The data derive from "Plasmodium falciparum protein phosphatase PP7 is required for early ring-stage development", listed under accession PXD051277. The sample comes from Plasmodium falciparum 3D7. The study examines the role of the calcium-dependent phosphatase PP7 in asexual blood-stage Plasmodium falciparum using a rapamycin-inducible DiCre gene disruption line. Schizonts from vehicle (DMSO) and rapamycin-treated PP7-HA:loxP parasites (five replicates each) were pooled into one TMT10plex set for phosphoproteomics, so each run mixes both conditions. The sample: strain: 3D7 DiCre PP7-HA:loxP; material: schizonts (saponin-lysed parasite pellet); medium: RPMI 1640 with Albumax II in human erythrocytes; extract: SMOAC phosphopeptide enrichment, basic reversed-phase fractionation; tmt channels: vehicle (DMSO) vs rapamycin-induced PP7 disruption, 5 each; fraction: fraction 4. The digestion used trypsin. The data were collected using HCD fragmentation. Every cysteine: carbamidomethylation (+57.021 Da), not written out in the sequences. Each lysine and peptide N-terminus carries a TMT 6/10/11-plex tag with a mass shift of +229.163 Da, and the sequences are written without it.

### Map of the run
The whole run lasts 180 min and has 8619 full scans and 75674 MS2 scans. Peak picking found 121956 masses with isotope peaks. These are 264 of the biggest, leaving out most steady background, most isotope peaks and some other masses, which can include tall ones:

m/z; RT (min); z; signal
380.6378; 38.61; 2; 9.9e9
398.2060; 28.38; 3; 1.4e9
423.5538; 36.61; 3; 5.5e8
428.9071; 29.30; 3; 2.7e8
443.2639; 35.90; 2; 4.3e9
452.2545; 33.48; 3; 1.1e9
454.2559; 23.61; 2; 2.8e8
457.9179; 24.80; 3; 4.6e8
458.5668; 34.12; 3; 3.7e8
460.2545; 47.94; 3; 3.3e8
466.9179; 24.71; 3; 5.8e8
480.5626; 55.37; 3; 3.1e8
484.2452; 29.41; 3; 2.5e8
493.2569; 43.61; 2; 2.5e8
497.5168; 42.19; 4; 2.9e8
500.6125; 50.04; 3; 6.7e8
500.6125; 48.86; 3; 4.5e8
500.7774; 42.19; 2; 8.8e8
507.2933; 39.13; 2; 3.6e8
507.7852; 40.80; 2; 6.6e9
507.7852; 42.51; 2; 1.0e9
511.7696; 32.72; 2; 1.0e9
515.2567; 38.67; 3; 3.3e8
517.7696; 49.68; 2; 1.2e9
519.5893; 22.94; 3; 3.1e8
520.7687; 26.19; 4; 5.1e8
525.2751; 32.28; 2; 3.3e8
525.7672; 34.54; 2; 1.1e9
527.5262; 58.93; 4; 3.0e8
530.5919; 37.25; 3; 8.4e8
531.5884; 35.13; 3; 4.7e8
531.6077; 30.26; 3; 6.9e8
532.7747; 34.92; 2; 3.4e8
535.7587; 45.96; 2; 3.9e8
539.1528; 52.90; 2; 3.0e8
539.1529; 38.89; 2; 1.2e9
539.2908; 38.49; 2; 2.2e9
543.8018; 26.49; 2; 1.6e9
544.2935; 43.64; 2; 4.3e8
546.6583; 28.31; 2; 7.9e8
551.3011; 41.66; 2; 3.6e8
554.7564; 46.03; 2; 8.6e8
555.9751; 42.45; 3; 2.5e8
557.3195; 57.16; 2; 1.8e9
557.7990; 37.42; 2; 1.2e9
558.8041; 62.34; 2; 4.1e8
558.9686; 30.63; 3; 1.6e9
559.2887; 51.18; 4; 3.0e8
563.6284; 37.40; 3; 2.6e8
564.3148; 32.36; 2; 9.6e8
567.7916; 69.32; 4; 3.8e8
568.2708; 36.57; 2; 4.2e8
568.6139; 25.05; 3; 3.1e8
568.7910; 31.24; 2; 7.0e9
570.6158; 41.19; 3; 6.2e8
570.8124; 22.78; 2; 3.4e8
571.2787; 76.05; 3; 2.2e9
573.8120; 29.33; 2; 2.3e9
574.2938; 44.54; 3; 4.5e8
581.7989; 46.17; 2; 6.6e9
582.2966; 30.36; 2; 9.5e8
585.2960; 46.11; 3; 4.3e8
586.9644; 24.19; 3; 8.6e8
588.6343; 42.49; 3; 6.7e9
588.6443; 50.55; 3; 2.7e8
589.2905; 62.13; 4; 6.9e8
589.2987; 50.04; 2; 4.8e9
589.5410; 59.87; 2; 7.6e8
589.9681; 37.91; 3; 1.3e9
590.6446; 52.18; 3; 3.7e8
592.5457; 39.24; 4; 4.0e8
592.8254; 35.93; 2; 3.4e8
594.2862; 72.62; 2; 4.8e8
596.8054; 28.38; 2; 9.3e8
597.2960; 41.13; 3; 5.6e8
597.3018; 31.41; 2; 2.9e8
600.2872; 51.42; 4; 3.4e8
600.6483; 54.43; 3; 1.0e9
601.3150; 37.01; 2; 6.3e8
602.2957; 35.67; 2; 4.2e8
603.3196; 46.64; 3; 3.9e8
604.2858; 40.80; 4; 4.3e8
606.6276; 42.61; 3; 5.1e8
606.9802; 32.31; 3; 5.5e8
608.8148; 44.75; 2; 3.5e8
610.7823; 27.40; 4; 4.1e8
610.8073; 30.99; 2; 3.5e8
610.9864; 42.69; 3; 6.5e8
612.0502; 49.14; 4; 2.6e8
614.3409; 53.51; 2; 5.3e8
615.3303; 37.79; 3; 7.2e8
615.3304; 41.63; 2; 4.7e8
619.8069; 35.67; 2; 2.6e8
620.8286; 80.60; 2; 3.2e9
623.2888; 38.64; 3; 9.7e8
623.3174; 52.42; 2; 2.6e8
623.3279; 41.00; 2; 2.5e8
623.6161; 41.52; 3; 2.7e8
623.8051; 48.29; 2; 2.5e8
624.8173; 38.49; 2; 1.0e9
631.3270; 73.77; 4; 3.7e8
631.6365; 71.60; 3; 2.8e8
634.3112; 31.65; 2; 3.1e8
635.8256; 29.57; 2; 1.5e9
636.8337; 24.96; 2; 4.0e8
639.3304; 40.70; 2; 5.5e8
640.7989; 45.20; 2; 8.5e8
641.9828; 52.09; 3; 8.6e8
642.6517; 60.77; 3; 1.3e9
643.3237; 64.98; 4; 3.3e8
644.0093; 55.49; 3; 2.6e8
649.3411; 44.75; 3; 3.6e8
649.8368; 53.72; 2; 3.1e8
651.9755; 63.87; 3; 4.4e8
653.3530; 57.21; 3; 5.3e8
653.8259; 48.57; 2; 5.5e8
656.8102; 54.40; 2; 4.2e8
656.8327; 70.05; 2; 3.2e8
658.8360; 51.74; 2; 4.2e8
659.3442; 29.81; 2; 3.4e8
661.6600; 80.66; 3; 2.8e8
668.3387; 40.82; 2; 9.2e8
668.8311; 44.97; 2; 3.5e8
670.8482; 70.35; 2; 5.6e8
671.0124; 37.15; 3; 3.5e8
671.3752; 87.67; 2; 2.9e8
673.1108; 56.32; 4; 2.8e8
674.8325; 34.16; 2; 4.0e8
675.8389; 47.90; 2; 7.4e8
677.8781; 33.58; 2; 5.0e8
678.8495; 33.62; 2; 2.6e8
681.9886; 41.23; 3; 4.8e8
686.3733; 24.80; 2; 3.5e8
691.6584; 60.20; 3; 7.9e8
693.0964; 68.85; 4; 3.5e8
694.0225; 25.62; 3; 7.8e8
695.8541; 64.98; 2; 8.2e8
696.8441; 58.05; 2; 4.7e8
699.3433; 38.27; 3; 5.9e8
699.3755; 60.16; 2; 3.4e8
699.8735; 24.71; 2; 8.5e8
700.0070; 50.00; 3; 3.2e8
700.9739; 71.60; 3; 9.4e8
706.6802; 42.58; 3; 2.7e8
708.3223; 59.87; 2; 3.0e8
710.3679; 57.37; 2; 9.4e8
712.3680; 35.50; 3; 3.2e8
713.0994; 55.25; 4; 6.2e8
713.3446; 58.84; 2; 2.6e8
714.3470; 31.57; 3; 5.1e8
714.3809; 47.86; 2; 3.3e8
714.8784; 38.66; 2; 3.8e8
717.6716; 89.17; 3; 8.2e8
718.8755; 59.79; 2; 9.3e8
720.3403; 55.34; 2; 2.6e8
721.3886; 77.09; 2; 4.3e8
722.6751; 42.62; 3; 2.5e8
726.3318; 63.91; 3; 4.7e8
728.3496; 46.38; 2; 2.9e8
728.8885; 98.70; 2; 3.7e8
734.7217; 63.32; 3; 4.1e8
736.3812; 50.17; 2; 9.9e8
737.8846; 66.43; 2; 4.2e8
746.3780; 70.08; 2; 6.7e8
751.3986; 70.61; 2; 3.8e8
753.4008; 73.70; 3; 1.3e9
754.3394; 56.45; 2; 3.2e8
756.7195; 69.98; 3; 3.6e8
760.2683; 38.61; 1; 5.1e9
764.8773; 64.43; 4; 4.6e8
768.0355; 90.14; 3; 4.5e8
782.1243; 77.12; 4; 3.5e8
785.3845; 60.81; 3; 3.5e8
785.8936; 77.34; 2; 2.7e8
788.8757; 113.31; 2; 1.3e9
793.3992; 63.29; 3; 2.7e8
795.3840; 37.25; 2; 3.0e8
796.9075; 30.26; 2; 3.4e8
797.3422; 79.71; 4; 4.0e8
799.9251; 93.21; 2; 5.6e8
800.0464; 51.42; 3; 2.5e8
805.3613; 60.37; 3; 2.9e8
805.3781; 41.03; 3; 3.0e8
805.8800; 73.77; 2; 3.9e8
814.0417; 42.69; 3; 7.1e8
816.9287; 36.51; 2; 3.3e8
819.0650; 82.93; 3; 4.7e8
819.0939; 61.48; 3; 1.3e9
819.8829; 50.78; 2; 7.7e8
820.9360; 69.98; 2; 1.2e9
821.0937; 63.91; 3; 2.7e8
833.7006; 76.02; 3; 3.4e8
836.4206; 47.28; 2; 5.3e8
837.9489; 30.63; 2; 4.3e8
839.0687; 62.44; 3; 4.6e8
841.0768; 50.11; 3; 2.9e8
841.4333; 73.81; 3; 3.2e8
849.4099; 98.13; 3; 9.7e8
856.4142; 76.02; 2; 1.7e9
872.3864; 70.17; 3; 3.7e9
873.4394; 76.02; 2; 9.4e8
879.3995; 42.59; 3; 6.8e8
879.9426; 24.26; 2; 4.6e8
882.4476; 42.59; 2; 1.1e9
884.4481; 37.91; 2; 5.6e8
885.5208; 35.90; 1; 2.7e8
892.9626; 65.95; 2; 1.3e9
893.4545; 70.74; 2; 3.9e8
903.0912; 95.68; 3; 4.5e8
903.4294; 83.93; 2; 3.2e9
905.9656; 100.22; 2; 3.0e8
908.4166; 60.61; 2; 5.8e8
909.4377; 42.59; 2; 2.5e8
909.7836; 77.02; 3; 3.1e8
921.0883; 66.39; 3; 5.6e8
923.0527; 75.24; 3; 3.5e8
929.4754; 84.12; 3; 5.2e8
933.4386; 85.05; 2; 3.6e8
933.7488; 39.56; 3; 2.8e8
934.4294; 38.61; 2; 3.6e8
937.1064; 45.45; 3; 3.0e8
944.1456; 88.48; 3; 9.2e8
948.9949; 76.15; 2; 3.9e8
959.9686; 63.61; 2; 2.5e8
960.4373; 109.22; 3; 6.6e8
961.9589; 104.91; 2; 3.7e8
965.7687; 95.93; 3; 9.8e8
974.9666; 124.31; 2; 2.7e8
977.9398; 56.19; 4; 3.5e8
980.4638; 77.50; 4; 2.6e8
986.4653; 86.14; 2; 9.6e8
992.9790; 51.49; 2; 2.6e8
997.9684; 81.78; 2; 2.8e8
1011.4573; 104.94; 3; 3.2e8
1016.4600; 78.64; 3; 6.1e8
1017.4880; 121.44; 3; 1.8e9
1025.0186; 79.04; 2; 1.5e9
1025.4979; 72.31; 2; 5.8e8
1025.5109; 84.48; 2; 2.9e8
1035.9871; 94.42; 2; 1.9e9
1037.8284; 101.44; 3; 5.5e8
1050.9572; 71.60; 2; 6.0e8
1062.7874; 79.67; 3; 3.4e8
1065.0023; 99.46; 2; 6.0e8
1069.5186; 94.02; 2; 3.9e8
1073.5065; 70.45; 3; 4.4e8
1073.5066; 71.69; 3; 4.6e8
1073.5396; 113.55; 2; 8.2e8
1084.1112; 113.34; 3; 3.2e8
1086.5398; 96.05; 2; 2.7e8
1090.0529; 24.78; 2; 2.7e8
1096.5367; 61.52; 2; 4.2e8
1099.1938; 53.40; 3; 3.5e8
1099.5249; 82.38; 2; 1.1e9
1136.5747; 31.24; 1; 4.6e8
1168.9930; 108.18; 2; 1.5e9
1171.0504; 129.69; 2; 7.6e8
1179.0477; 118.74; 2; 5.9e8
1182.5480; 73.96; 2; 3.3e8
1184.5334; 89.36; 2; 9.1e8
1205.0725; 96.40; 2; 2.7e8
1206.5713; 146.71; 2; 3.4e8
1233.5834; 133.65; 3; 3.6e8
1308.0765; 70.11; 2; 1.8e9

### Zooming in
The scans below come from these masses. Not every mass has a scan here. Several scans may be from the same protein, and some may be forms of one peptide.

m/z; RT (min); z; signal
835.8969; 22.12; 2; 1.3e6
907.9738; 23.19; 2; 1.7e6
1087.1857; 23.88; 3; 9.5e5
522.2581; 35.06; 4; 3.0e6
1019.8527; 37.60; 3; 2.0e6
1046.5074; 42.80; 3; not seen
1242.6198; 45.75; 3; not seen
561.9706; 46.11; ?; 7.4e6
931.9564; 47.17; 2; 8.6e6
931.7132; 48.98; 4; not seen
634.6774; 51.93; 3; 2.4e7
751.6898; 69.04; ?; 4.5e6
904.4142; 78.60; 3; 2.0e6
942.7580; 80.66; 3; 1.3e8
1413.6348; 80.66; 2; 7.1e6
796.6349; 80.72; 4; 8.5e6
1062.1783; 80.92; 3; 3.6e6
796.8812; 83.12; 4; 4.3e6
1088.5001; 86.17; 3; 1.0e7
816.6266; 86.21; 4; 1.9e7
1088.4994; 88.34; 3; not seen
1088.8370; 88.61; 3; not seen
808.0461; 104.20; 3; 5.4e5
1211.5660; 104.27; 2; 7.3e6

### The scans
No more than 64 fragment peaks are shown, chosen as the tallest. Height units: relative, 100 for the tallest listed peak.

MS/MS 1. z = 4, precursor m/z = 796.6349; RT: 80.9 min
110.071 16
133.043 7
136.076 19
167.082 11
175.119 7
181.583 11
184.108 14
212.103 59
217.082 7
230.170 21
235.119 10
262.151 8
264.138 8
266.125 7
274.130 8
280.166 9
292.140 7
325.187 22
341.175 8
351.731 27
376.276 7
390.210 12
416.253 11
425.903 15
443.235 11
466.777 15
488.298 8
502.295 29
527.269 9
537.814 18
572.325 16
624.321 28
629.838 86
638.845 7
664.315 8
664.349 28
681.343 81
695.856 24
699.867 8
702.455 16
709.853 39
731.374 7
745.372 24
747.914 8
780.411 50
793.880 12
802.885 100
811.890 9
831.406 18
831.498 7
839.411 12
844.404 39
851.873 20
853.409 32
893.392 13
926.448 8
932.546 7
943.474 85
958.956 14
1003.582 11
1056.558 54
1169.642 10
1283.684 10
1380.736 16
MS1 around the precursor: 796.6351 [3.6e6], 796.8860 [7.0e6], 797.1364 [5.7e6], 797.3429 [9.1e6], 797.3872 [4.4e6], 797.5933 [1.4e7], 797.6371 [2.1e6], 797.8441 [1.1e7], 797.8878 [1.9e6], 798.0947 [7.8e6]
Match: KDETAAS[Phospho]DCADTPNILYVGPHQSR, confident
From: Polyadenylate-binding protein (PF3D7_1224300, Q8I5H4)
Peak labels:
175.119: y1
262.151: y2
390.210: y3
527.269: y4
264.138: y4++
624.321: y5
681.343: y6
341.175: y6++
780.411: y7
943.474: y8
1056.558: y9
1169.642: y10
1283.684: y11
1380.736: y12
702.455: b2
351.731: b2++
831.498: b3
416.253: b3++
932.546: b4
466.777: b4++
1003.582: b5
502.295: b5++
537.814: b6++
851.873: b11++
664.315: y6-NH3
926.448: y8-NH3
572.325: b7-H3PO4++
629.838: b8-H3PO4++
709.853: b9-H3PO4++
745.372: b10-H3PO4++
802.885: b11-H3PO4++
853.409: b12-H3PO4++
893.392: b12-H2O++
958.956: b14-H3PO4++
184.108: internal-PN-CO
212.103: internal-PN
217.082: internal-DT
235.119: internal-PH
266.125: internal-HQ
292.140: internal-GPH
325.187: internal-PNI
110.071: immonium H
133.043: immonium C(cam)
136.076: immonium Y
230.170: whole tag

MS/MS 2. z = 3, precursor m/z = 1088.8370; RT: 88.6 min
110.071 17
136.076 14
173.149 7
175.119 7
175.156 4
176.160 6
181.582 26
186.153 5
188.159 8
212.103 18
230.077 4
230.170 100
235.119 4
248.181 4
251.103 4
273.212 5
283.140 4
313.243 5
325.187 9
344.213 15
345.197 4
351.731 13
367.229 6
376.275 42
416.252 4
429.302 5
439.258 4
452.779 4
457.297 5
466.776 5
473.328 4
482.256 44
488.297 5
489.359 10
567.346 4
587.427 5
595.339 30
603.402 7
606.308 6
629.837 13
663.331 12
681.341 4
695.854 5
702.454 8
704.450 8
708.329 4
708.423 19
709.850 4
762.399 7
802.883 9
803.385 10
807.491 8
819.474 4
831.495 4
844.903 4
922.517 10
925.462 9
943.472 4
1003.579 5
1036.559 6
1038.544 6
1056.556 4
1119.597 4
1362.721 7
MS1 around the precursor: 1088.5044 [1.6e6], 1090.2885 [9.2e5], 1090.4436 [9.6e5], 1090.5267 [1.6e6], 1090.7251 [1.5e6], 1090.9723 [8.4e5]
Match: KDETAAS[Phospho]DCADTPNILYVGPHQS[Phospho]R at M+1, confident
From: Polyadenylate-binding protein (PF3D7_1224300, Q8I5H4)
Peak labels:
175.119: y1
587.427: b1
702.454: b2
351.731: b2++
831.495: b3
416.252: b3++
466.776: b4++
1003.579: b5
606.308: y5-H3PO4
663.331: y6-H3PO4
762.399: y7-H3PO4
925.462: y8-H3PO4
1038.544: y9-H3PO4
1362.721: y12-H3PO4
629.837: b8-H3PO4++
709.850: b9-H3PO4++
802.883: b11-H3PO4++
325.187: internal-PNI
110.071: immonium H
136.076: immonium Y
230.170: whole tag
803.385: b11-H3PO4++ isotope

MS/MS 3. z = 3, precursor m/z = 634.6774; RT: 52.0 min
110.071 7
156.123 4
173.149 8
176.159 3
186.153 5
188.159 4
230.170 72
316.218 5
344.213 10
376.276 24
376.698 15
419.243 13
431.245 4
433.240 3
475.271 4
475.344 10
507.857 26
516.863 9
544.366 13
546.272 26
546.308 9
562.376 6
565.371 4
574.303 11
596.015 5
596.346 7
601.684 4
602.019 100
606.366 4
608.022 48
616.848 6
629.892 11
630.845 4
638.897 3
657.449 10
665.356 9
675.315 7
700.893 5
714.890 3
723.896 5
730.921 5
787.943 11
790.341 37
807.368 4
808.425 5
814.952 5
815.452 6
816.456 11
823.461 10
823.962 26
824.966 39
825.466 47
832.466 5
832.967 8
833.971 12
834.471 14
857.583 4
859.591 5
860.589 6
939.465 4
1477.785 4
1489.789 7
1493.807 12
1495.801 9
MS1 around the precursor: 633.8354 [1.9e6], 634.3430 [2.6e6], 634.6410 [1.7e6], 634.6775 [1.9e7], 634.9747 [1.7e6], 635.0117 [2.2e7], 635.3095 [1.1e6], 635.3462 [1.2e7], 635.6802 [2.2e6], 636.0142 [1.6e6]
Match: NSDEDKIS[Phospho]VK, confident
From: Homeobox-containing protein (PF3D7_1452400, Q8IKV2)
Peak labels:
376.276: y1
475.344: y2
344.213: b1
431.245: b2
546.272: b3
675.315: b4
790.341: b5
574.303: b6++
630.845: b7++
544.366: y3-H3PO4
657.449: y4-H3PO4
507.857: y5-H3PO4++
565.371: y6-H3PO4++
629.892: y7-H3PO4++
730.921: y9-H3PO4++
665.356: b8-H3PO4++
714.890: b9-H3PO4++
316.218: a1
602.019: p-H3PO4+++
230.170: whole tag

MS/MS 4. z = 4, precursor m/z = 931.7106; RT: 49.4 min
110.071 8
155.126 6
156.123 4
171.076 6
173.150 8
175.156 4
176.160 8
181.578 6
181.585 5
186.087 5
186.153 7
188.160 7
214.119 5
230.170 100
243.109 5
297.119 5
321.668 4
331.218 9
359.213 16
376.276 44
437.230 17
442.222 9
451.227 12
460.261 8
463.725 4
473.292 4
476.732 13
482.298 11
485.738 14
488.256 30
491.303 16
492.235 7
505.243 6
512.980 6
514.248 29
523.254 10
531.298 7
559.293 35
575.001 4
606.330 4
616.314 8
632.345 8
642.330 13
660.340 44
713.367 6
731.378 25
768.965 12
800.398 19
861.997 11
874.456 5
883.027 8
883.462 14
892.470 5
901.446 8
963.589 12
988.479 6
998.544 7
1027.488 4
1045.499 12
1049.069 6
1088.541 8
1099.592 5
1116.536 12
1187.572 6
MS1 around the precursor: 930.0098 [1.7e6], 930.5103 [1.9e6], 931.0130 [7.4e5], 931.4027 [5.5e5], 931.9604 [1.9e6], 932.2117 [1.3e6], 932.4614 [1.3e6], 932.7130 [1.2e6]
Match: EEATAS[Phospho]TSGAANQTTGTDADKTDKNDK, likely; or EEATAST[Phospho]SGAANQTTGTDADKTDKNDK, unlikely; or EEATASTS[Phospho]GAANQTTGTDADKTDKNDK, unlikely
Positional isomers that this scan does not fully resolve.
From: Polyadenylate-binding protein (PF3D7_1224300, Q8I5H4)
Peak labels (first sequence):
376.276: y1
491.303: y2
359.213: b1
488.256: b2
559.293: b3
660.340: b4
731.378: b5
473.292: y2-H2O
642.330: b4-H2O
713.367: b5-H2O
800.398: b6-H3PO4
901.446: b7-H3PO4
988.479: b8-H3PO4
1045.499: b9-H3PO4
1116.536: b10-H3PO4
1187.572: b11-H3PO4
331.218: a1
460.261: a2
531.298: a3
632.345: a4
186.087: internal-AN
243.109: internal-NQ
230.170: whole tag

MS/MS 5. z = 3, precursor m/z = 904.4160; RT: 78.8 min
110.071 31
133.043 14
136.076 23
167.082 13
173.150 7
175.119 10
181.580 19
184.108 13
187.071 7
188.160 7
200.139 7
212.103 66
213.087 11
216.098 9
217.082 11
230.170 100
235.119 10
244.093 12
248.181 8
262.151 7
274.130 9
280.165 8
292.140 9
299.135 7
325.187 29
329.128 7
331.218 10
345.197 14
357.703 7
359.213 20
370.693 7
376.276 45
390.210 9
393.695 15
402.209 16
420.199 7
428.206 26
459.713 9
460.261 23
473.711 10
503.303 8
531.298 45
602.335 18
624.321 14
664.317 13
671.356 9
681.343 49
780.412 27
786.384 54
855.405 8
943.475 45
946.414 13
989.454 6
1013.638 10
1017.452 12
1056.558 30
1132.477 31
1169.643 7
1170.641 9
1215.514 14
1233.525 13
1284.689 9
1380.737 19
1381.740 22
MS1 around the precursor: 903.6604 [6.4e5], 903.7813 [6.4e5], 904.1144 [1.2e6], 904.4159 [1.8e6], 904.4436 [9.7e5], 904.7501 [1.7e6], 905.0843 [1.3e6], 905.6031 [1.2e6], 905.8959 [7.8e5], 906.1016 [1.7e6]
Compared with scan 1, this peptide measures about 472.28 Da lighter. Shared peaks include that scan's y3, y5, y6, y7, y8, y9, y10 and y12. Moved by the same mass: that scan's b3 to 359.213 (b1 here), b4 to 460.261 (b2 here), b5 to 531.298 (b3 here).
Match: ETAAS[Phospho]DCADTPNILYVGPHQSR, confident
From: Polyadenylate-binding protein (PF3D7_1224300, Q8I5H4)
Peak labels:
175.119: y1
262.151: y2
390.210: y3
624.321: y5
681.343: y6
780.412: y7
943.475: y8
1056.558: y9
1169.643: y10
1380.737: y12
359.213: b1
460.261: b2
531.298: b3
602.335: b4
664.317: y6-NH3
671.356: b5-H3PO4
786.384: b6-H3PO4
946.414: b7-H3PO4
1017.452: b8-H3PO4
1132.477: b9-H3PO4
1233.525: b10-H3PO4
331.218: a1
503.303: a3
184.108: internal-PN-CO
187.071: internal-AD
212.103: internal-PN
216.098: internal-QS
217.082: internal-DT
235.119: internal-PH
292.140: internal-GPH
325.187: internal-PNI
420.199: internal-GPHQ
110.071: immonium H
133.043: immonium C(cam)
136.076: immonium Y
230.170: whole tag
1170.641: y10 isotope
1381.740: y12 isotope

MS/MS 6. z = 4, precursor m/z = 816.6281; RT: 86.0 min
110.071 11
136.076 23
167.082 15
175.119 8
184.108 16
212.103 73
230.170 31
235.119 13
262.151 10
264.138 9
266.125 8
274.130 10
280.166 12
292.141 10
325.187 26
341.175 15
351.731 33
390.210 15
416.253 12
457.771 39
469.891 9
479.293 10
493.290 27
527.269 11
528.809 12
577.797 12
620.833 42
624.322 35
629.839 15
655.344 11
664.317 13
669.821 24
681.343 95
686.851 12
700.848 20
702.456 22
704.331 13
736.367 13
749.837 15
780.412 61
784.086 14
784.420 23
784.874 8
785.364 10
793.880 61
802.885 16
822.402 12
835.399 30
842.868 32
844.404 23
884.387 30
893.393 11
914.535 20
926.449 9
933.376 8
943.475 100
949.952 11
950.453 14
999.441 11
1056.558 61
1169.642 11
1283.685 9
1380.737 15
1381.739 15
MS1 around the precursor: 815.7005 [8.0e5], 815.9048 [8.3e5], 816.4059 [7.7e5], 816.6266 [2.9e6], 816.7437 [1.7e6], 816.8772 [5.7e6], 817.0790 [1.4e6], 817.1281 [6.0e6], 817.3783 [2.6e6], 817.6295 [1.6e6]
Against scan 1, the neutral mass is about 79.97 Da heavier. The peaks in common include that scan's y6, y6++, y7, y8, y9, y10, y11 and y12. Moved by the same mass, divided by the ion's charge: that scan's b6++ to 577.797.
Match: KDET[Phospho]AAS[Phospho]DCADTPNILYVGPHQSR, probable; or KDET[Phospho]AASDCADT[Phospho]PNILYVGPHQSR, unlikely
Positional isomers that this scan does not fully resolve.
From: Polyadenylate-binding protein (PF3D7_1224300, Q8I5H4)
Peak labels (first sequence):
175.119: y1
262.151: y2
390.210: y3
527.269: y4
264.138: y4++
624.322: y5
681.343: y6
341.175: y6++
780.412: y7
943.475: y8
1056.558: y9
1169.642: y10
1283.685: y11
1380.737: y12
702.456: b2
351.731: b2++
416.253: b3++
577.797: b6++
664.317: y6-NH3
926.449: y8-NH3
914.535: b4-H3PO4
457.771: b4-H3PO4++
493.290: b5-H3PO4++
528.809: b6-H3PO4++
669.821: b8-H3PO4++
749.837: b9-H3PO4++
842.868: b11-H3PO4++
893.393: b12-H3PO4++
933.376: b12-H2O++
184.108: internal-PN-CO
212.103: internal-PN
235.119: internal-PH
266.125: internal-HQ
292.141: internal-GPH
325.187: internal-PNI
110.071: immonium H
136.076: immonium Y
230.170: whole tag
1381.739: y12 isotope

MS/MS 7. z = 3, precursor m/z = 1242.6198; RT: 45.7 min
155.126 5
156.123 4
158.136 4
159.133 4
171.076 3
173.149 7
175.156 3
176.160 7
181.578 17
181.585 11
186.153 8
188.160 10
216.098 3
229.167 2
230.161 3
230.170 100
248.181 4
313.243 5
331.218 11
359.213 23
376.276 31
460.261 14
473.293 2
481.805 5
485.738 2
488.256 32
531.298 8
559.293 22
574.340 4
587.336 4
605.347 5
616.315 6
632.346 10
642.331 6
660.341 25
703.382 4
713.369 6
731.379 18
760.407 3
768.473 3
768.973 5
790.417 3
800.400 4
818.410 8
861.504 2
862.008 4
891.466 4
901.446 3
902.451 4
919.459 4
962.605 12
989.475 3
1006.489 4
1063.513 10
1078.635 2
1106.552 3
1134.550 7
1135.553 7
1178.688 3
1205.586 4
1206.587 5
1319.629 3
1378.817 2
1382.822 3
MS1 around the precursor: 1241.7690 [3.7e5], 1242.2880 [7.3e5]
Match: EEATASTSGAANQT[Phospho]TGTDADKTDKNDK at M+2, possible; or EEATASTSGAANQTT[Phospho]GTDADKTDKNDK at M+2, unlikely; or EEATASTSGAANQTTGT[Phospho]DADKTDKNDK at M+2, unlikely
Positional isomers that this scan does not fully resolve.
From: Polyadenylate-binding protein (PF3D7_1224300, Q8I5H4)
Peak labels (first sequence):
376.276: y1
605.347: y3
962.605: y4
481.805: y4++
1178.688: y6
768.473: y7++
861.504: y9++
359.213: b1
488.256: b2
559.293: b3
660.341: b4
731.379: b5
818.410: b6
919.459: b7
1006.489: b8
1063.513: b9
1134.550: b10
1205.586: b11
1319.629: b12
473.293: y2-H2O
587.336: y3-H2O
642.331: b4-H2O
713.369: b5-H2O
800.400: b6-H2O
901.446: b7-H2O
331.218: a1
460.261: a2
531.298: a3
632.346: a4
703.382: a5
790.417: a6
891.466: a7
1106.552: a10
216.098: internal-SGA
574.340: internal-DKT
230.170: whole tag
768.973: y7++ isotope
862.008: y9++ isotope
902.451: b7-H2O isotope
1135.553: b10 isotope
1206.587: b11 isotope

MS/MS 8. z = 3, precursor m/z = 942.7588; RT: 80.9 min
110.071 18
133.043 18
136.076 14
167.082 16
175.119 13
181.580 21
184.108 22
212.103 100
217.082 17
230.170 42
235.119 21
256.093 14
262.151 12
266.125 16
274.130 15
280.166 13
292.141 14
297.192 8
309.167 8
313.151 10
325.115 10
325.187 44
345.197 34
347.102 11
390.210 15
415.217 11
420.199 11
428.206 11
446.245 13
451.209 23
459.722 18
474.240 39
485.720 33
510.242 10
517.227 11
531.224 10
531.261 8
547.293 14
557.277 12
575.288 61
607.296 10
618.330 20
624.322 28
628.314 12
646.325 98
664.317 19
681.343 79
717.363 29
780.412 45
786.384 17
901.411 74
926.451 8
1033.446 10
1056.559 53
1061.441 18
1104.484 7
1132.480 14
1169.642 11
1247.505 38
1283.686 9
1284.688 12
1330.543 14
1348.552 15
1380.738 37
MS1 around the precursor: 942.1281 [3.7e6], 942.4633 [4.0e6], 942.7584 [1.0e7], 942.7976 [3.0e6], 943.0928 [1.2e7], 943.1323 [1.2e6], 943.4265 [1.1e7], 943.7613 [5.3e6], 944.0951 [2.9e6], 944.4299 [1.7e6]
Relative to scan 5, this peptide measures about 115.03 Da heavier. Recurring here: that scan's y2, y3, y5, y6, y7, y9, y10 and y12. Moved by the same mass: that scan's b1 to 474.240 (b2 here), b2 to 575.288 (b3 here), b3 to 646.325 (b4 here), b4 to 717.363 (b5 here).
Match: DETAAS[Phospho]DCADTPNILYVGPHQSR, confident
From: Polyadenylate-binding protein (PF3D7_1224300, Q8I5H4)
Peak labels:
175.119: y1
262.151: y2
390.210: y3
624.322: y5
681.343: y6
780.412: y7
1056.559: y9
1169.642: y10
1283.686: y11
1380.738: y12
345.197: b1
474.240: b2
575.288: b3
646.325: b4
717.363: b5
510.242: y4-NH3
607.296: y5-NH3
664.317: y6-NH3
926.451: y8-NH3
557.277: b3-H2O
628.314: b4-H2O
786.384: b6-H3PO4
901.411: b7-H3PO4
1061.441: b8-H3PO4
1132.480: b9-H3PO4
1247.505: b10-H3PO4
1348.552: b11-H3PO4
446.245: a2
547.293: a3
618.330: a4
184.108: internal-PN-CO
212.103: internal-PN
217.082: internal-DT
235.119: internal-PH
266.125: internal-HQ
292.141: internal-GPH
313.151: internal-TPN
325.187: internal-PNI
347.102: internal-DCA
420.199: internal-GPHQ
110.071: immonium H
133.043: immonium C(cam)
136.076: immonium Y
230.170: whole tag
1284.688: y11 isotope

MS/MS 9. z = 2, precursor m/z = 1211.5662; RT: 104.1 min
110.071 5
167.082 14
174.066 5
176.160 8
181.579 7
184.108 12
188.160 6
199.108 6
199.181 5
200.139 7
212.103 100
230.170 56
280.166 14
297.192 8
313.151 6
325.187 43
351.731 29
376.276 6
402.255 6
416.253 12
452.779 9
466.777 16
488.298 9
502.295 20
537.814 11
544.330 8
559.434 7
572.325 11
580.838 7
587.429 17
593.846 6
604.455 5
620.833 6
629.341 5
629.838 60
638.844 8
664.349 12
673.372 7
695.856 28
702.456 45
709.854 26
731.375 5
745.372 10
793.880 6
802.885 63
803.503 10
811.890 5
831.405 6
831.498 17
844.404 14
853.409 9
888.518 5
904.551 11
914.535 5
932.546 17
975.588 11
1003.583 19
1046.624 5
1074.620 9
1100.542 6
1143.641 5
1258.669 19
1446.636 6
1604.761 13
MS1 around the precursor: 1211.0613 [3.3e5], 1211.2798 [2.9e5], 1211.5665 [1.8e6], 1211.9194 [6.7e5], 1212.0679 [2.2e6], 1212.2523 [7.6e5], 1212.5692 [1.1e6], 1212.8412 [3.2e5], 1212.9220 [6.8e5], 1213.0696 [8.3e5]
Against scan 1, the neutral mass is about 761.39 Da lighter. The peaks in common include that scan's b2, b3, b4 and b5.
Match: KDETAAS[Phospho]DCADTPNILY, confident
From: Polyadenylate-binding protein (PF3D7_1224300, Q8I5H4)
Peak labels:
587.429: b1
702.456: b2
831.498: b3
932.546: b4
1003.583: b5
1074.620: b6
914.535: b4-H2O
1143.641: b7-H3PO4
1258.669: b8-H3PO4
629.838: b8-H3PO4++
709.854: b9-H3PO4++
745.372: b10-H3PO4++
1604.761: b11-H3PO4
802.885: b11-H3PO4++
853.409: b12-H3PO4++
559.434: a1
803.503: a3
904.551: a4
975.588: a5
1046.624: a6
313.151: internal-TPN
325.187: internal-PNI
230.170: whole tag

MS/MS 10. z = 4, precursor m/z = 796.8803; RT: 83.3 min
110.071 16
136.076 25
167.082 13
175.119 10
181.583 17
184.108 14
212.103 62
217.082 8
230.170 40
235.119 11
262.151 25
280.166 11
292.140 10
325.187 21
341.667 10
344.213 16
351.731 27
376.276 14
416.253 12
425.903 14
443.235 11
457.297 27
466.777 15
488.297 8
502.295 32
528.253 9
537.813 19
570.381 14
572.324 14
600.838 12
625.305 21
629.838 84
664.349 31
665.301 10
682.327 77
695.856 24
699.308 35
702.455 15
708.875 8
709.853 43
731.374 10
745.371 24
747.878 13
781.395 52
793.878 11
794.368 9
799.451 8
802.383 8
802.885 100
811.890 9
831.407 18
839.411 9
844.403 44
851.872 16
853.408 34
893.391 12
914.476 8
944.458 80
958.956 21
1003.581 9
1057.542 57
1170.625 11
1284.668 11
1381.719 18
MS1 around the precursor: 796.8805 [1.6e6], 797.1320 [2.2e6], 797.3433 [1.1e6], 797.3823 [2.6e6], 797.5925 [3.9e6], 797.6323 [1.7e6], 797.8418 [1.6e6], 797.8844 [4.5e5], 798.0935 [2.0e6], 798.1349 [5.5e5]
Compared with scan 1, this peptide measures about 0.98 Da heavier. The peaks in common include scan 1's b2++, b3++, b4++, b5, b5++, b6++, y1 and y2. Moved by the same mass, divided by the ion's charge: scan 1's y4 to 528.253, y5 to 625.305, y6 to 682.327, y6++ to 341.667, y7 to 781.395.
Match: KDETAASDCADT[Phospho]PNILYVGPHQ[Deamidated]SR, possible
From: Polyadenylate-binding protein (PF3D7_1224300, Q8I5H4), if the peptide is right
Peak labels:
175.119: y1
262.151: y2
528.253: y4
625.305: y5
682.327: y6
341.667: y6++
781.395: y7
944.458: y8
1057.542: y9
1170.625: y10
1284.668: y11
1381.719: y12
702.455: b2
351.731: b2++
416.253: b3++
466.777: b4++
1003.581: b5
502.295: b5++
537.813: b6++
811.890: b11++
665.301: y6-NH3
572.324: b7-H2O++
629.838: b8-H2O++
709.853: b9-H2O++
745.371: b10-H2O++
802.885: b11-H2O++
853.408: b12-H3PO4++
893.391: b12-H2O++
958.956: b14-H3PO4++
184.108: internal-PN-CO
212.103: internal-PN
217.082: internal-Q[Deamidated]S
235.119: internal-PH
292.140: internal-GPH
325.187: internal-PNI
110.071: immonium H
136.076: immonium Y
230.170: whole tag

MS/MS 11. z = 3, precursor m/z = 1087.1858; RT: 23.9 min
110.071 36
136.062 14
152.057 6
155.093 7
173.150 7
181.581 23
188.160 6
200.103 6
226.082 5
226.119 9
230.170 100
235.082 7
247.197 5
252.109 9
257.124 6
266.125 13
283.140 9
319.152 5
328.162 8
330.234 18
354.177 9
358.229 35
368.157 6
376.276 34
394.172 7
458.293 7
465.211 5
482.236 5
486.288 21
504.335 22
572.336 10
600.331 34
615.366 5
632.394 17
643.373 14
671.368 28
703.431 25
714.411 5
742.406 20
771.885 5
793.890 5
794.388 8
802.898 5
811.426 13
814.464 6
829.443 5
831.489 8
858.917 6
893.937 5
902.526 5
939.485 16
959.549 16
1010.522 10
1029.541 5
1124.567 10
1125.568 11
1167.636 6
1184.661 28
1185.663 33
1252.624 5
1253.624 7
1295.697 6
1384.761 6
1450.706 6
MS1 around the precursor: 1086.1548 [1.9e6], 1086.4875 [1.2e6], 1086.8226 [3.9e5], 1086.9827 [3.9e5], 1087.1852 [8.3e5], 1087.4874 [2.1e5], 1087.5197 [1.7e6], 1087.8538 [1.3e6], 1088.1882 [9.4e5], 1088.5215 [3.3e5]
Match: QQNAAS[Phospho]QANQM[Oxidation]NHQAQPQGAQAQQK, confident
From: Polyadenylate-binding protein (PF3D7_1224300, Q8I5H4)
Peak labels:
376.276: y1
504.335: y2
632.394: y3
703.431: y4
831.489: y5
902.526: y6
959.549: y7
1184.661: y9
358.229: b1
486.288: b2
600.331: b3
671.368: b4
742.406: b5
615.366: y3-NH3
814.464: y5-NH3
1167.636: y9-NH3
1295.697: y10-NH3
811.426: b6-H3PO4
939.485: b7-H3PO4
1010.522: b8-H3PO4
1124.567: b9-H3PO4
1252.624: b10-H3PO4
330.234: a1
458.293: a2
572.336: a3
643.373: a4
714.411: a5
200.103: internal-QA
226.119: internal-QP
252.109: internal-NH
257.124: internal-QQ
266.125: internal-HQ
283.140: internal-PQG
328.162: internal-QAQ
354.177: internal-QPQ
482.236: internal-PQGAQ
110.071: immonium H
230.170: whole tag
1125.568: b9-H3PO4 isotope
1185.663: y9 isotope
1253.624: b10-H3PO4 isotope

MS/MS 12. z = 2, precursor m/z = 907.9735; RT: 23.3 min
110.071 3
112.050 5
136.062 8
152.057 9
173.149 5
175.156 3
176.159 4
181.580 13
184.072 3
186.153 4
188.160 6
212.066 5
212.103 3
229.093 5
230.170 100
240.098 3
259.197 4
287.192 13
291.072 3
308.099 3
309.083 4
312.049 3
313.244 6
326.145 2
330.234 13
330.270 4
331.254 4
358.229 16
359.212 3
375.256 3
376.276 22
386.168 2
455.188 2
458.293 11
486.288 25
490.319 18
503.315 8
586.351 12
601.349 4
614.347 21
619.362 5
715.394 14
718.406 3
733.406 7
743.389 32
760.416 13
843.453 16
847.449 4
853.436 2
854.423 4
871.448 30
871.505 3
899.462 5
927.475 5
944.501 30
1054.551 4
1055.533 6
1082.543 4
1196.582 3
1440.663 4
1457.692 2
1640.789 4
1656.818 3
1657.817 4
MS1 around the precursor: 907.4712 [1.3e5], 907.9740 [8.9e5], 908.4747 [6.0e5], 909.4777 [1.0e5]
Match: Y[Phospho]NKHDENK, possible
From: Homeobox-containing protein (PF3D7_1452400, Q8IKV2), if the peptide is right
Peak labels:
376.276: y1
490.319: y2
619.362: y3
871.448: y5
944.501: b3
1196.582: b5
601.349: y3-H2O
853.436: y5-H2O
854.423: y5-NH3
927.475: b3-NH3
899.462: p-NH3++
110.071: immonium H
230.170: whole tag

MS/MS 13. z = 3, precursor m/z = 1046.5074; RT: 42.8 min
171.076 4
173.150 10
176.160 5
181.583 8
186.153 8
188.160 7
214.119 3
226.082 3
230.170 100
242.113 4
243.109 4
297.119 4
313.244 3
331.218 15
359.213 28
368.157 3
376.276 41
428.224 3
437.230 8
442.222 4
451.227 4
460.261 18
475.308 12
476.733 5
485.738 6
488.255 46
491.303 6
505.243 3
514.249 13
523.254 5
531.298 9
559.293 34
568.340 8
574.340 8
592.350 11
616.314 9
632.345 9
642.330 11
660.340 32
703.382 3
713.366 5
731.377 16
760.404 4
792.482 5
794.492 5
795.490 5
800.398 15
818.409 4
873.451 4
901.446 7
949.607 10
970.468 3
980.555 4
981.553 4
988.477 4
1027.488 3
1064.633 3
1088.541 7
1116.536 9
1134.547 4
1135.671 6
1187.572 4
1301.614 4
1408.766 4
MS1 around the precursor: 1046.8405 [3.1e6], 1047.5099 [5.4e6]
Match: EEATAST[Phospho]SGAANQTTGTDADKTDK, possible; or EEATASTS[Phospho]GAANQTTGTDADKTDK, possible; or EEATAS[Phospho]TSGAANQTTGTDADKTDK, unlikely
Positional isomers that this scan does not fully resolve.
From: Polyadenylate-binding protein (PF3D7_1224300, Q8I5H4)
Peak labels (first sequence):
376.276: y1
491.303: y2
592.350: y3
949.607: y4
475.308: y4++
1064.633: y5
1135.671: y6
568.340: y6++
1408.766: y9
359.213: b1
488.255: b2
559.293: b3
660.340: b4
731.377: b5
818.409: b6
574.340: y3-H2O
642.330: b4-H2O
713.366: b5-H2O
800.398: b6-H2O
901.446: b7-H3PO4
988.477: b8-H3PO4
1116.536: b10-H3PO4
1187.572: b11-H3PO4
1301.614: b12-H3PO4
331.218: a1
460.261: a2
531.298: a3
632.345: a4
703.382: a5
243.109: internal-NQ
230.170: whole tag

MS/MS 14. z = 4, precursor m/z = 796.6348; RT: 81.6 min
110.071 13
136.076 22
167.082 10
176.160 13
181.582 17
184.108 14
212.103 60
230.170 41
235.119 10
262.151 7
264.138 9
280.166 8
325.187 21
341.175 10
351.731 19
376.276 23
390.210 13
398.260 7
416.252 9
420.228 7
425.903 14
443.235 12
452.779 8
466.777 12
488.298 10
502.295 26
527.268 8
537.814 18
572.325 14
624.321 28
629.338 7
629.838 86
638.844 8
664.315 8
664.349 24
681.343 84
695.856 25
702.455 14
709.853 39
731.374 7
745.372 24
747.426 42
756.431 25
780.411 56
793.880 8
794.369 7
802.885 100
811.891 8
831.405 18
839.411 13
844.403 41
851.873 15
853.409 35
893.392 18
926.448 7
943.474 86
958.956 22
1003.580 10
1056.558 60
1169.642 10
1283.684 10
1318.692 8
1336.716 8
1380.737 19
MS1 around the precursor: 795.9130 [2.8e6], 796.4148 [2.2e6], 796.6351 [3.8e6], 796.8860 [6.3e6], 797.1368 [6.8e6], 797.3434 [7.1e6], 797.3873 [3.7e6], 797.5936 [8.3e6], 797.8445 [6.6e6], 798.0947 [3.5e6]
The same precursor as scan 1. The peaks in common include scan 1's y6, y6++, y7, y8, y9, y10, y11 and y12.
Match: KDETAAS[Phospho]DCADTPNILYVGPHQSR, confident
From: Polyadenylate-binding protein (PF3D7_1224300, Q8I5H4)
Peak labels:
262.151: y2
390.210: y3
527.268: y4
264.138: y4++
624.321: y5
681.343: y6
341.175: y6++
780.411: y7
943.474: y8
1056.558: y9
1169.642: y10
1283.684: y11
1380.737: y12
702.455: b2
351.731: b2++
416.252: b3++
466.777: b4++
1003.580: b5
502.295: b5++
537.814: b6++
851.873: b11++
664.315: y6-NH3
926.448: y8-NH3
572.325: b7-H3PO4++
629.838: b8-H3PO4++
709.853: b9-H3PO4++
745.372: b10-H3PO4++
802.885: b11-H3PO4++
853.409: b12-H3PO4++
893.392: b12-H2O++
958.956: b14-H3PO4++
184.108: internal-PN-CO
212.103: internal-PN
235.119: internal-PH
325.187: internal-PNI
110.071: immonium H
136.076: immonium Y
230.170: whole tag

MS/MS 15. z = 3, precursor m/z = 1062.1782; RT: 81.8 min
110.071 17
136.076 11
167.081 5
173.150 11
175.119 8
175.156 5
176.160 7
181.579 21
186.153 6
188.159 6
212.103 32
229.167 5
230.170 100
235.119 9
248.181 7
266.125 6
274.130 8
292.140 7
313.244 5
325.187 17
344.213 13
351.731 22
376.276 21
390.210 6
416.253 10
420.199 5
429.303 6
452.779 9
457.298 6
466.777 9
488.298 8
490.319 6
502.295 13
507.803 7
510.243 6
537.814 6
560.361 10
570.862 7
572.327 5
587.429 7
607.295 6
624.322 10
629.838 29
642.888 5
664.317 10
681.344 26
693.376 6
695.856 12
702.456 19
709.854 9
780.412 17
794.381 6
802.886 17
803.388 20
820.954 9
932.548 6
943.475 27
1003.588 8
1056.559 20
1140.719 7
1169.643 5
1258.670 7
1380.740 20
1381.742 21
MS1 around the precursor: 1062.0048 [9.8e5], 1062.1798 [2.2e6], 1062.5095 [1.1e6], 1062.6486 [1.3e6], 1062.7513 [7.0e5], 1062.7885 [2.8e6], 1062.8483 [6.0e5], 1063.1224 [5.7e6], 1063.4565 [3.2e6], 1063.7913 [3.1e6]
Match: KDETAAS[Phospho]DCADTPNILYVGPHQSR at M+1, confident
From: Polyadenylate-binding protein (PF3D7_1224300, Q8I5H4)
Peak labels:
175.119: y1
390.210: y3
624.322: y5
681.344: y6
780.412: y7
943.475: y8
1056.559: y9
1169.643: y10
1380.740: y12
587.429: b1
702.456: b2
351.731: b2++
416.253: b3++
932.548: b4
466.777: b4++
1003.588: b5
502.295: b5++
537.814: b6++
510.243: y4-NH3
607.295: y5-NH3
664.317: y6-NH3
572.327: b7-H3PO4++
1258.670: b8-H3PO4
629.838: b8-H3PO4++
709.854: b9-H3PO4++
802.886: b11-H3PO4++
212.103: internal-PN
235.119: internal-PH
266.125: internal-HQ
292.140: internal-GPH
325.187: internal-PNI
420.199: internal-GPHQ
110.071: immonium H
136.076: immonium Y
230.170: whole tag
803.388: b11-H3PO4++ isotope
1381.742: y12 isotope

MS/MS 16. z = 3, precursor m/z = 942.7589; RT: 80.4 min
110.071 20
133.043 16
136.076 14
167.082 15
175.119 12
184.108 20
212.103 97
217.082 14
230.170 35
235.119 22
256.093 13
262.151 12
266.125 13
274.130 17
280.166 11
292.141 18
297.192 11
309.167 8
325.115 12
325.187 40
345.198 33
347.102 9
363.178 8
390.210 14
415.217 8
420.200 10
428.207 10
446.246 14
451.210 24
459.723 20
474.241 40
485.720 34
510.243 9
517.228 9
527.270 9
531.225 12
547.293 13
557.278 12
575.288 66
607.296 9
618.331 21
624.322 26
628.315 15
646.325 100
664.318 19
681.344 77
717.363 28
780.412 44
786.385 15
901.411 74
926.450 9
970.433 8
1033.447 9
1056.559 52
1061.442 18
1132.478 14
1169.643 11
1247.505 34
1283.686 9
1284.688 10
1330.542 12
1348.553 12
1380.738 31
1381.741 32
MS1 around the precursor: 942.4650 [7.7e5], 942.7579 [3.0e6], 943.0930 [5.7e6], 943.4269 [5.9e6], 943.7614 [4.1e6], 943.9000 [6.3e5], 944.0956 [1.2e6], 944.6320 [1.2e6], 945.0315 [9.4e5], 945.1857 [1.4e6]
The same precursor as scan 8. The peaks in common include that scan's y3, y5, y6, y7, y9, y10, y11 and y12.
Match: DETAAS[Phospho]DCADTPNILYVGPHQSR, confident
From: Polyadenylate-binding protein (PF3D7_1224300, Q8I5H4)
Peak labels:
175.119: y1
262.151: y2
390.210: y3
527.270: y4
624.322: y5
681.344: y6
780.412: y7
1056.559: y9
1169.643: y10
1283.686: y11
1380.738: y12
345.198: b1
474.241: b2
575.288: b3
646.325: b4
717.363: b5
510.243: y4-NH3
607.296: y5-NH3
664.318: y6-NH3
926.450: y8-NH3
557.278: b3-H2O
628.315: b4-H2O
786.385: b6-H3PO4
901.411: b7-H3PO4
1061.442: b8-H3PO4
1132.478: b9-H3PO4
1247.505: b10-H3PO4
1348.553: b11-H3PO4
446.246: a2
547.293: a3
618.331: a4
184.108: internal-PN-CO
212.103: internal-PN
217.082: internal-DT
235.119: internal-PH
266.125: internal-HQ
292.141: internal-GPH
325.187: internal-PNI
347.102: internal-DCA
363.178: internal-PHQ
420.200: internal-GPHQ
110.071: immonium H
133.043: immonium C(cam)
136.076: immonium Y
230.170: whole tag
1284.688: y11 isotope
1381.741: y12 isotope

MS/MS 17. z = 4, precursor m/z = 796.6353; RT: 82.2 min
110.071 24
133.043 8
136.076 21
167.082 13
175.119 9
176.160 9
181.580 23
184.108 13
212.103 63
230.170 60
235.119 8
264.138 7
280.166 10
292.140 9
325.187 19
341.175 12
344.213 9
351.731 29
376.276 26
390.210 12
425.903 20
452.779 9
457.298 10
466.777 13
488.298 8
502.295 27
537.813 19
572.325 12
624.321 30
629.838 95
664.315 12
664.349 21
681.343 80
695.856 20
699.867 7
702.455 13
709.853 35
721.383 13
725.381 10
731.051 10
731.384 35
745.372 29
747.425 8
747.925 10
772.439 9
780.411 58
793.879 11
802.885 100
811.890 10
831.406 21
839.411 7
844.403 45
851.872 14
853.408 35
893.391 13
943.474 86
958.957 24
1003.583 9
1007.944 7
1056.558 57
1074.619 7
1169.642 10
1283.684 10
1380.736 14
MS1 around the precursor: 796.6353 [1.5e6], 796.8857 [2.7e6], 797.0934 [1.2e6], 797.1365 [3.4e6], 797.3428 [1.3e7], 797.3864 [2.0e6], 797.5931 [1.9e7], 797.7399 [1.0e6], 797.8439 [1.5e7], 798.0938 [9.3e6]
Same precursor as scan 1. Recurring here: scan 1's y6, y6++, y7, y8, y9, y10, y11 and y12.
Match: KDETAAS[Phospho]DCADTPNILYVGPHQSR, confident
From: Polyadenylate-binding protein (PF3D7_1224300, Q8I5H4)
Peak labels:
175.119: y1
390.210: y3
264.138: y4++
624.321: y5
681.343: y6
341.175: y6++
780.411: y7
943.474: y8
1056.558: y9
1169.642: y10
1283.684: y11
1380.736: y12
702.455: b2
351.731: b2++
466.777: b4++
1003.583: b5
502.295: b5++
1074.619: b6
537.813: b6++
851.872: b11++
1007.944: b14++
664.315: y6-NH3
572.325: b7-H3PO4++
629.838: b8-H3PO4++
709.853: b9-H3PO4++
745.372: b10-H3PO4++
802.885: b11-H3PO4++
853.408: b12-H3PO4++
893.391: b12-H2O++
958.957: b14-H3PO4++
184.108: internal-PN-CO
212.103: internal-PN
235.119: internal-PH
292.140: internal-GPH
325.187: internal-PNI
110.071: immonium H
133.043: immonium C(cam)
136.076: immonium Y
230.170: whole tag

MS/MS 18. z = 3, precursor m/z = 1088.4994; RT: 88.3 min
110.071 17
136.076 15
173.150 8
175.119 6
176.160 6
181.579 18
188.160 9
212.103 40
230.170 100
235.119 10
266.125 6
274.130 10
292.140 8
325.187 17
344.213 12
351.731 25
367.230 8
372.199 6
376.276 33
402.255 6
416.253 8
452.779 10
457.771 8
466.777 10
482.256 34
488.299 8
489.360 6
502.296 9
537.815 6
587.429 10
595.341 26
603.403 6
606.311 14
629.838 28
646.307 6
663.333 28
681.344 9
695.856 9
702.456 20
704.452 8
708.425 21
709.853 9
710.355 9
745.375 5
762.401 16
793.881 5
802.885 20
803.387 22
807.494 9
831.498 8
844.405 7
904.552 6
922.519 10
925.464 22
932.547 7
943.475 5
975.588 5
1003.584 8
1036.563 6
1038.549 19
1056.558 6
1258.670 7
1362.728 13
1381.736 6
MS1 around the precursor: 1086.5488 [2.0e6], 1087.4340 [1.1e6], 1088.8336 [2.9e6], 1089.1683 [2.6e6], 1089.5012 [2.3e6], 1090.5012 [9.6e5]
Same neutral mass as scan 6, in a different charge state, but 2 min later. A modification may sit on another residue here, which would move the fragments between the two sites. The peaks in common include that scan's b2, b2++, b3++ and y1.
Match: KDETAAS[Phospho]DCADTPNILYVGPHQS[Phospho]R, confident
From: Polyadenylate-binding protein (PF3D7_1224300, Q8I5H4)
Peak labels:
175.119: y1
587.429: b1
702.456: b2
351.731: b2++
831.498: b3
416.253: b3++
932.547: b4
466.777: b4++
1003.584: b5
502.296: b5++
537.815: b6++
372.199: y3-H3PO4
606.311: y5-H3PO4
663.333: y6-H3PO4
762.401: y7-H3PO4
925.464: y8-H3PO4
1038.549: y9-H3PO4
1362.728: y12-H3PO4
457.771: b4-H2O++
1258.670: b8-H3PO4
629.838: b8-H3PO4++
709.853: b9-H3PO4++
745.375: b10-H3PO4++
802.885: b11-H3PO4++
904.552: a4
975.588: a5
292.140: internal-GPH
325.187: internal-PNI
110.071: immonium H
136.076: immonium Y
230.170: whole tag
710.355: b9-H3PO4++ isotope
803.387: b11-H3PO4++ isotope

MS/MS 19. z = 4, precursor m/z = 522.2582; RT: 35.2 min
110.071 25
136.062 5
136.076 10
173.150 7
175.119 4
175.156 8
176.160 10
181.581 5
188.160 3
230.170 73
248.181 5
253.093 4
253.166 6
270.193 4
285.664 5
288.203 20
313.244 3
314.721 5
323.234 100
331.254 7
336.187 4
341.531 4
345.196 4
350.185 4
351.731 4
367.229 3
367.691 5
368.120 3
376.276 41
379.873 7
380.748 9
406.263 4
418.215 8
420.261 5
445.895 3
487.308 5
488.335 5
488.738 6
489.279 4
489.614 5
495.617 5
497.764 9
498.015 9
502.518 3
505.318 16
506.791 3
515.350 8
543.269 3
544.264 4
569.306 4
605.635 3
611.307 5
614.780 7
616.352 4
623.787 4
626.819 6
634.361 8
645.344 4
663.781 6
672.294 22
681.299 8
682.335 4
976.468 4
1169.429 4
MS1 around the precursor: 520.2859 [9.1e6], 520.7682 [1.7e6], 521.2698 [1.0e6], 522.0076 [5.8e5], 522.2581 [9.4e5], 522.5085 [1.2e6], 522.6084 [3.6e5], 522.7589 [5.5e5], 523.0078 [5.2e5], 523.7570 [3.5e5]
Match: S[Phospho]RDEYNHDDIRK, confident
From: Homeobox-containing protein (PF3D7_1452400, Q8IKV2)
Peak labels:
376.276: y1
323.234: y3++
380.748: y4++
506.791: y6++
645.344: y8++
515.350: y2-NH3
314.721: y3-NH3++
285.664: b3-H3PO4++
350.185: b4-H3PO4++
976.468: b6-H3PO4
488.738: b6-H3PO4++
614.780: b8-H3PO4++
672.294: b9-H3PO4++
497.764: p-H3PO4++++
253.093: internal-HD
270.193: internal-IR
368.120: internal-HDD
110.071: immonium H
136.076: immonium Y
230.170: whole tag
498.015: p-H3PO4++++ isotope

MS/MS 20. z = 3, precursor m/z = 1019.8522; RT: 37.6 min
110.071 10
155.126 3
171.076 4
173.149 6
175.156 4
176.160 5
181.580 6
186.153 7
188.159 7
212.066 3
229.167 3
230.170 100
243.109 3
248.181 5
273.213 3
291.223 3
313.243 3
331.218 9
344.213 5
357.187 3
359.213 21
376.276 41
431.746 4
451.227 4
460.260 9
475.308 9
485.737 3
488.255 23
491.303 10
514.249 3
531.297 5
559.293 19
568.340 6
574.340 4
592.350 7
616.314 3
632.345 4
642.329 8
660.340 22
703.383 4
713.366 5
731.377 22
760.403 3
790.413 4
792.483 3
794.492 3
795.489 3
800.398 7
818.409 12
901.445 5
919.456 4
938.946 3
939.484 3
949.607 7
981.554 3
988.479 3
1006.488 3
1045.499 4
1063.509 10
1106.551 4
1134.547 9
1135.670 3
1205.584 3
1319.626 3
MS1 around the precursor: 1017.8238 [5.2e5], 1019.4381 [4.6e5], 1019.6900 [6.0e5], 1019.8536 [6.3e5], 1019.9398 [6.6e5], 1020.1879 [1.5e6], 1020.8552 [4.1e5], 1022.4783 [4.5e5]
Match: EEATASTSGAANQTTGTDADKTDK, confident
From: Polyadenylate-binding protein (PF3D7_1224300, Q8I5H4)
Peak labels:
376.276: y1
491.303: y2
592.350: y3
949.607: y4
475.308: y4++
1135.670: y6
568.340: y6++
359.213: b1
488.255: b2
559.293: b3
660.340: b4
731.377: b5
818.409: b6
919.456: b7
1006.488: b8
1063.509: b9
1134.547: b10
1205.584: b11
1319.626: b12
574.340: y3-H2O
642.329: b4-H2O
713.366: b5-H2O
800.398: b6-H2O
901.445: b7-H2O
988.479: b8-H2O
1045.499: b9-H2O
331.218: a1
460.260: a2
531.297: a3
632.345: a4
703.383: a5
790.413: a6
1106.551: a10
243.109: internal-NQ
230.170: whole tag

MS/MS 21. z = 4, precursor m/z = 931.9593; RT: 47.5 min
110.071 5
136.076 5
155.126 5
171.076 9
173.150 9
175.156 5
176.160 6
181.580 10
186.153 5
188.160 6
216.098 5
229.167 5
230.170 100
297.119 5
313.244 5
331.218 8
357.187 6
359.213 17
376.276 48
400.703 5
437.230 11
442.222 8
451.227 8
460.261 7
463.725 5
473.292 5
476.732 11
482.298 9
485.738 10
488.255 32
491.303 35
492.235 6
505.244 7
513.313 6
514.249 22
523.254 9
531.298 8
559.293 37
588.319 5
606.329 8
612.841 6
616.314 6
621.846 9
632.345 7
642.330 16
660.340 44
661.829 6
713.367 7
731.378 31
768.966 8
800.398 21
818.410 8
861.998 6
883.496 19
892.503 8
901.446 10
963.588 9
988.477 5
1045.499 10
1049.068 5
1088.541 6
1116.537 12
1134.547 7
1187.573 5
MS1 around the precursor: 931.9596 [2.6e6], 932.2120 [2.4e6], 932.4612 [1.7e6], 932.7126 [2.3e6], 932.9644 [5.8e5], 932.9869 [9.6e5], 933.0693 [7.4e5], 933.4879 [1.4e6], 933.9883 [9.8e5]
Compared with scan 20, this peptide measures about 667.27 Da heavier. Shared peaks include that scan's b2, b3, b4, b5, b6, b10, y1 and y2.
Match: EEATASTSGAANQTT[Phospho]GTDADKTDKN[Deamidated]DK, probable
From: Polyadenylate-binding protein (PF3D7_1224300, Q8I5H4)
Peak labels:
376.276: y1
491.303: y2
606.329: y3
963.588: y4
482.298: y4++
768.966: y7++
861.998: y9++
359.213: b1
488.255: b2
559.293: b3
660.340: b4
731.378: b5
818.410: b6
1134.547: b10
473.292: y2-H2O
588.319: y3-H2O
642.330: b4-H2O
713.367: b5-H2O
800.398: b6-H2O
901.446: b7-H2O
988.477: b8-H2O
1045.499: b9-H2O
1116.537: b10-H2O
1187.573: b11-H2O
331.218: a1
460.261: a2
531.298: a3
632.345: a4
216.098: internal-SGA
230.170: whole tag

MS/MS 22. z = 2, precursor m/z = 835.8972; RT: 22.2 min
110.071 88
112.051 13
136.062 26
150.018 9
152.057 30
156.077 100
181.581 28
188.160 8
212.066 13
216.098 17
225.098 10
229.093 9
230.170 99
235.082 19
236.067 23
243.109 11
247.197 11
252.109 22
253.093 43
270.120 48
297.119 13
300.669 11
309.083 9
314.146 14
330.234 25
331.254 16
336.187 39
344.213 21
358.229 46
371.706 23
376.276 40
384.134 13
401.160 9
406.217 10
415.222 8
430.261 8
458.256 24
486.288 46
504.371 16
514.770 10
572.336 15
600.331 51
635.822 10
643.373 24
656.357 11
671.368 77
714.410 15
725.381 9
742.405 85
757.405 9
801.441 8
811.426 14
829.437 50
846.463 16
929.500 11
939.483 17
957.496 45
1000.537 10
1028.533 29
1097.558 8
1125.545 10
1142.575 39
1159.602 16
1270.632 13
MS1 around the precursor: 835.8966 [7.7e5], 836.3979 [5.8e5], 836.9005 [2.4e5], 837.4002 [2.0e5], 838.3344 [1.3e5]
Compared with scan 11, this peptide measures about 1588.76 Da lighter. The peaks in common include that scan's b1, b2, b3, b4 and b5.
Match: QQNAASQANQMNH, confident
From: Polyadenylate-binding protein (PF3D7_1224300, Q8I5H4)
Peak labels:
156.077: y1
270.120: y2
401.160: y3
358.229: b1
486.288: b2
600.331: b3
671.368: b4
742.405: b5
829.437: b6
957.496: b7
1028.533: b8
1142.575: b9
1270.632: b10
252.109: y2-H2O
253.093: y2-NH3
384.134: y3-NH3
725.381: b5-NH3
811.426: b6-H2O
939.483: b7-H2O
1125.545: b9-NH3
330.234: a1
572.336: a3
643.373: a4
714.410: a5
801.441: a6
929.500: a7
1000.537: a8
216.098: internal-SQ
243.109: internal-QN
314.146: internal-QNA
110.071: immonium H
230.170: whole tag

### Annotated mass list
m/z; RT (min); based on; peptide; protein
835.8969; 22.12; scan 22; QQNAASQANQMNH; Polyadenylate-binding protein (Q8I5H4)
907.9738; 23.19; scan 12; Y[Phospho]NKHDENK (uncertain); Homeobox-containing protein (Q8IKV2), if the peptide is right
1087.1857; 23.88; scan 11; QQNAAS[Phospho]QANQM[Oxidation]NHQAQPQGAQAQQK; Polyadenylate-binding protein (Q8I5H4)
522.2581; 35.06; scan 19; S[Phospho]RDEYNHDDIRK; Homeobox-containing protein (Q8IKV2)
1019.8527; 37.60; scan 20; EEATASTSGAANQTTGTDADKTDK; Polyadenylate-binding protein (Q8I5H4)
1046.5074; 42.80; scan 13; EEATAST[Phospho]SGAANQTTGTDADKTDK (site uncertain); Polyadenylate-binding protein (Q8I5H4)
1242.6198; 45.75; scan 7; EEATASTSGAANQT[Phospho]TGTDADKTDKNDK at M+2 (site uncertain); Polyadenylate-binding protein (Q8I5H4)
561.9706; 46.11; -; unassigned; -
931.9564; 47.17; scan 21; EEATASTSGAANQTT[Phospho]GTDADKTDKN[Deamidated]DK; Polyadenylate-binding protein (Q8I5H4)
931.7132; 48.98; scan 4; EEATAS[Phospho]TSGAANQTTGTDADKTDKNDK (site uncertain); Polyadenylate-binding protein (Q8I5H4)
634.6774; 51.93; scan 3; NSDEDKIS[Phospho]VK; Homeobox-containing protein (Q8IKV2)
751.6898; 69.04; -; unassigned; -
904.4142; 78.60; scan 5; ETAAS[Phospho]DCADTPNILYVGPHQSR; Polyadenylate-binding protein (Q8I5H4)
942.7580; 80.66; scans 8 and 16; DETAAS[Phospho]DCADTPNILYVGPHQSR; Polyadenylate-binding protein (Q8I5H4)
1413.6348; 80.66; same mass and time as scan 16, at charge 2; DETAAS[Phospho]DCADTPNILYVGPHQSR; Polyadenylate-binding protein (Q8I5H4)
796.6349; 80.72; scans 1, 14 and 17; KDETAAS[Phospho]DCADTPNILYVGPHQSR; Polyadenylate-binding protein (Q8I5H4)
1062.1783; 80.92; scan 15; KDETAAS[Phospho]DCADTPNILYVGPHQSR at M+1; Polyadenylate-binding protein (Q8I5H4)
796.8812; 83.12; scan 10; KDETAASDCADT[Phospho]PNILYVGPHQ[Deamidated]SR (uncertain); Polyadenylate-binding protein (Q8I5H4), if the peptide is right
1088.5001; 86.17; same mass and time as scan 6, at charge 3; KDET[Phospho]AAS[Phospho]DCADTPNILYVGPHQSR (site uncertain); Polyadenylate-binding protein (Q8I5H4)
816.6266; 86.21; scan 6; KDET[Phospho]AAS[Phospho]DCADTPNILYVGPHQSR (site uncertain); Polyadenylate-binding protein (Q8I5H4)
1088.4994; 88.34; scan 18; KDETAAS[Phospho]DCADTPNILYVGPHQS[Phospho]R; Polyadenylate-binding protein (Q8I5H4)
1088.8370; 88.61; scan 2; KDETAAS[Phospho]DCADTPNILYVGPHQS[Phospho]R at M+1; Polyadenylate-binding protein (Q8I5H4)
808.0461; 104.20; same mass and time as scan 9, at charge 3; KDETAAS[Phospho]DCADTPNILY; Polyadenylate-binding protein (Q8I5H4)
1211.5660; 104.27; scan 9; KDETAAS[Phospho]DCADTPNILY; Polyadenylate-binding protein (Q8I5H4)

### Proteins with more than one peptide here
- Scans 1, 2, 4, 5, 6, 7, 8, 9, 11, 13, 14, 15, 16, 17, 18, 20, 21 and 22: 8 peptides of Polyadenylate-binding protein (PF3D7_1224300, Q8I5H4). These scans cover residues 271-297, 402-425 and 727-751 of its 875 residues. Scan 10 may belong here too.
- Scans 3 and 19: 2 peptides of Homeobox-containing protein (PF3D7_1452400, Q8IKV2). These scans cover residues 393-402 and 698-709 of its 900 residues. Scan 12 may belong here too.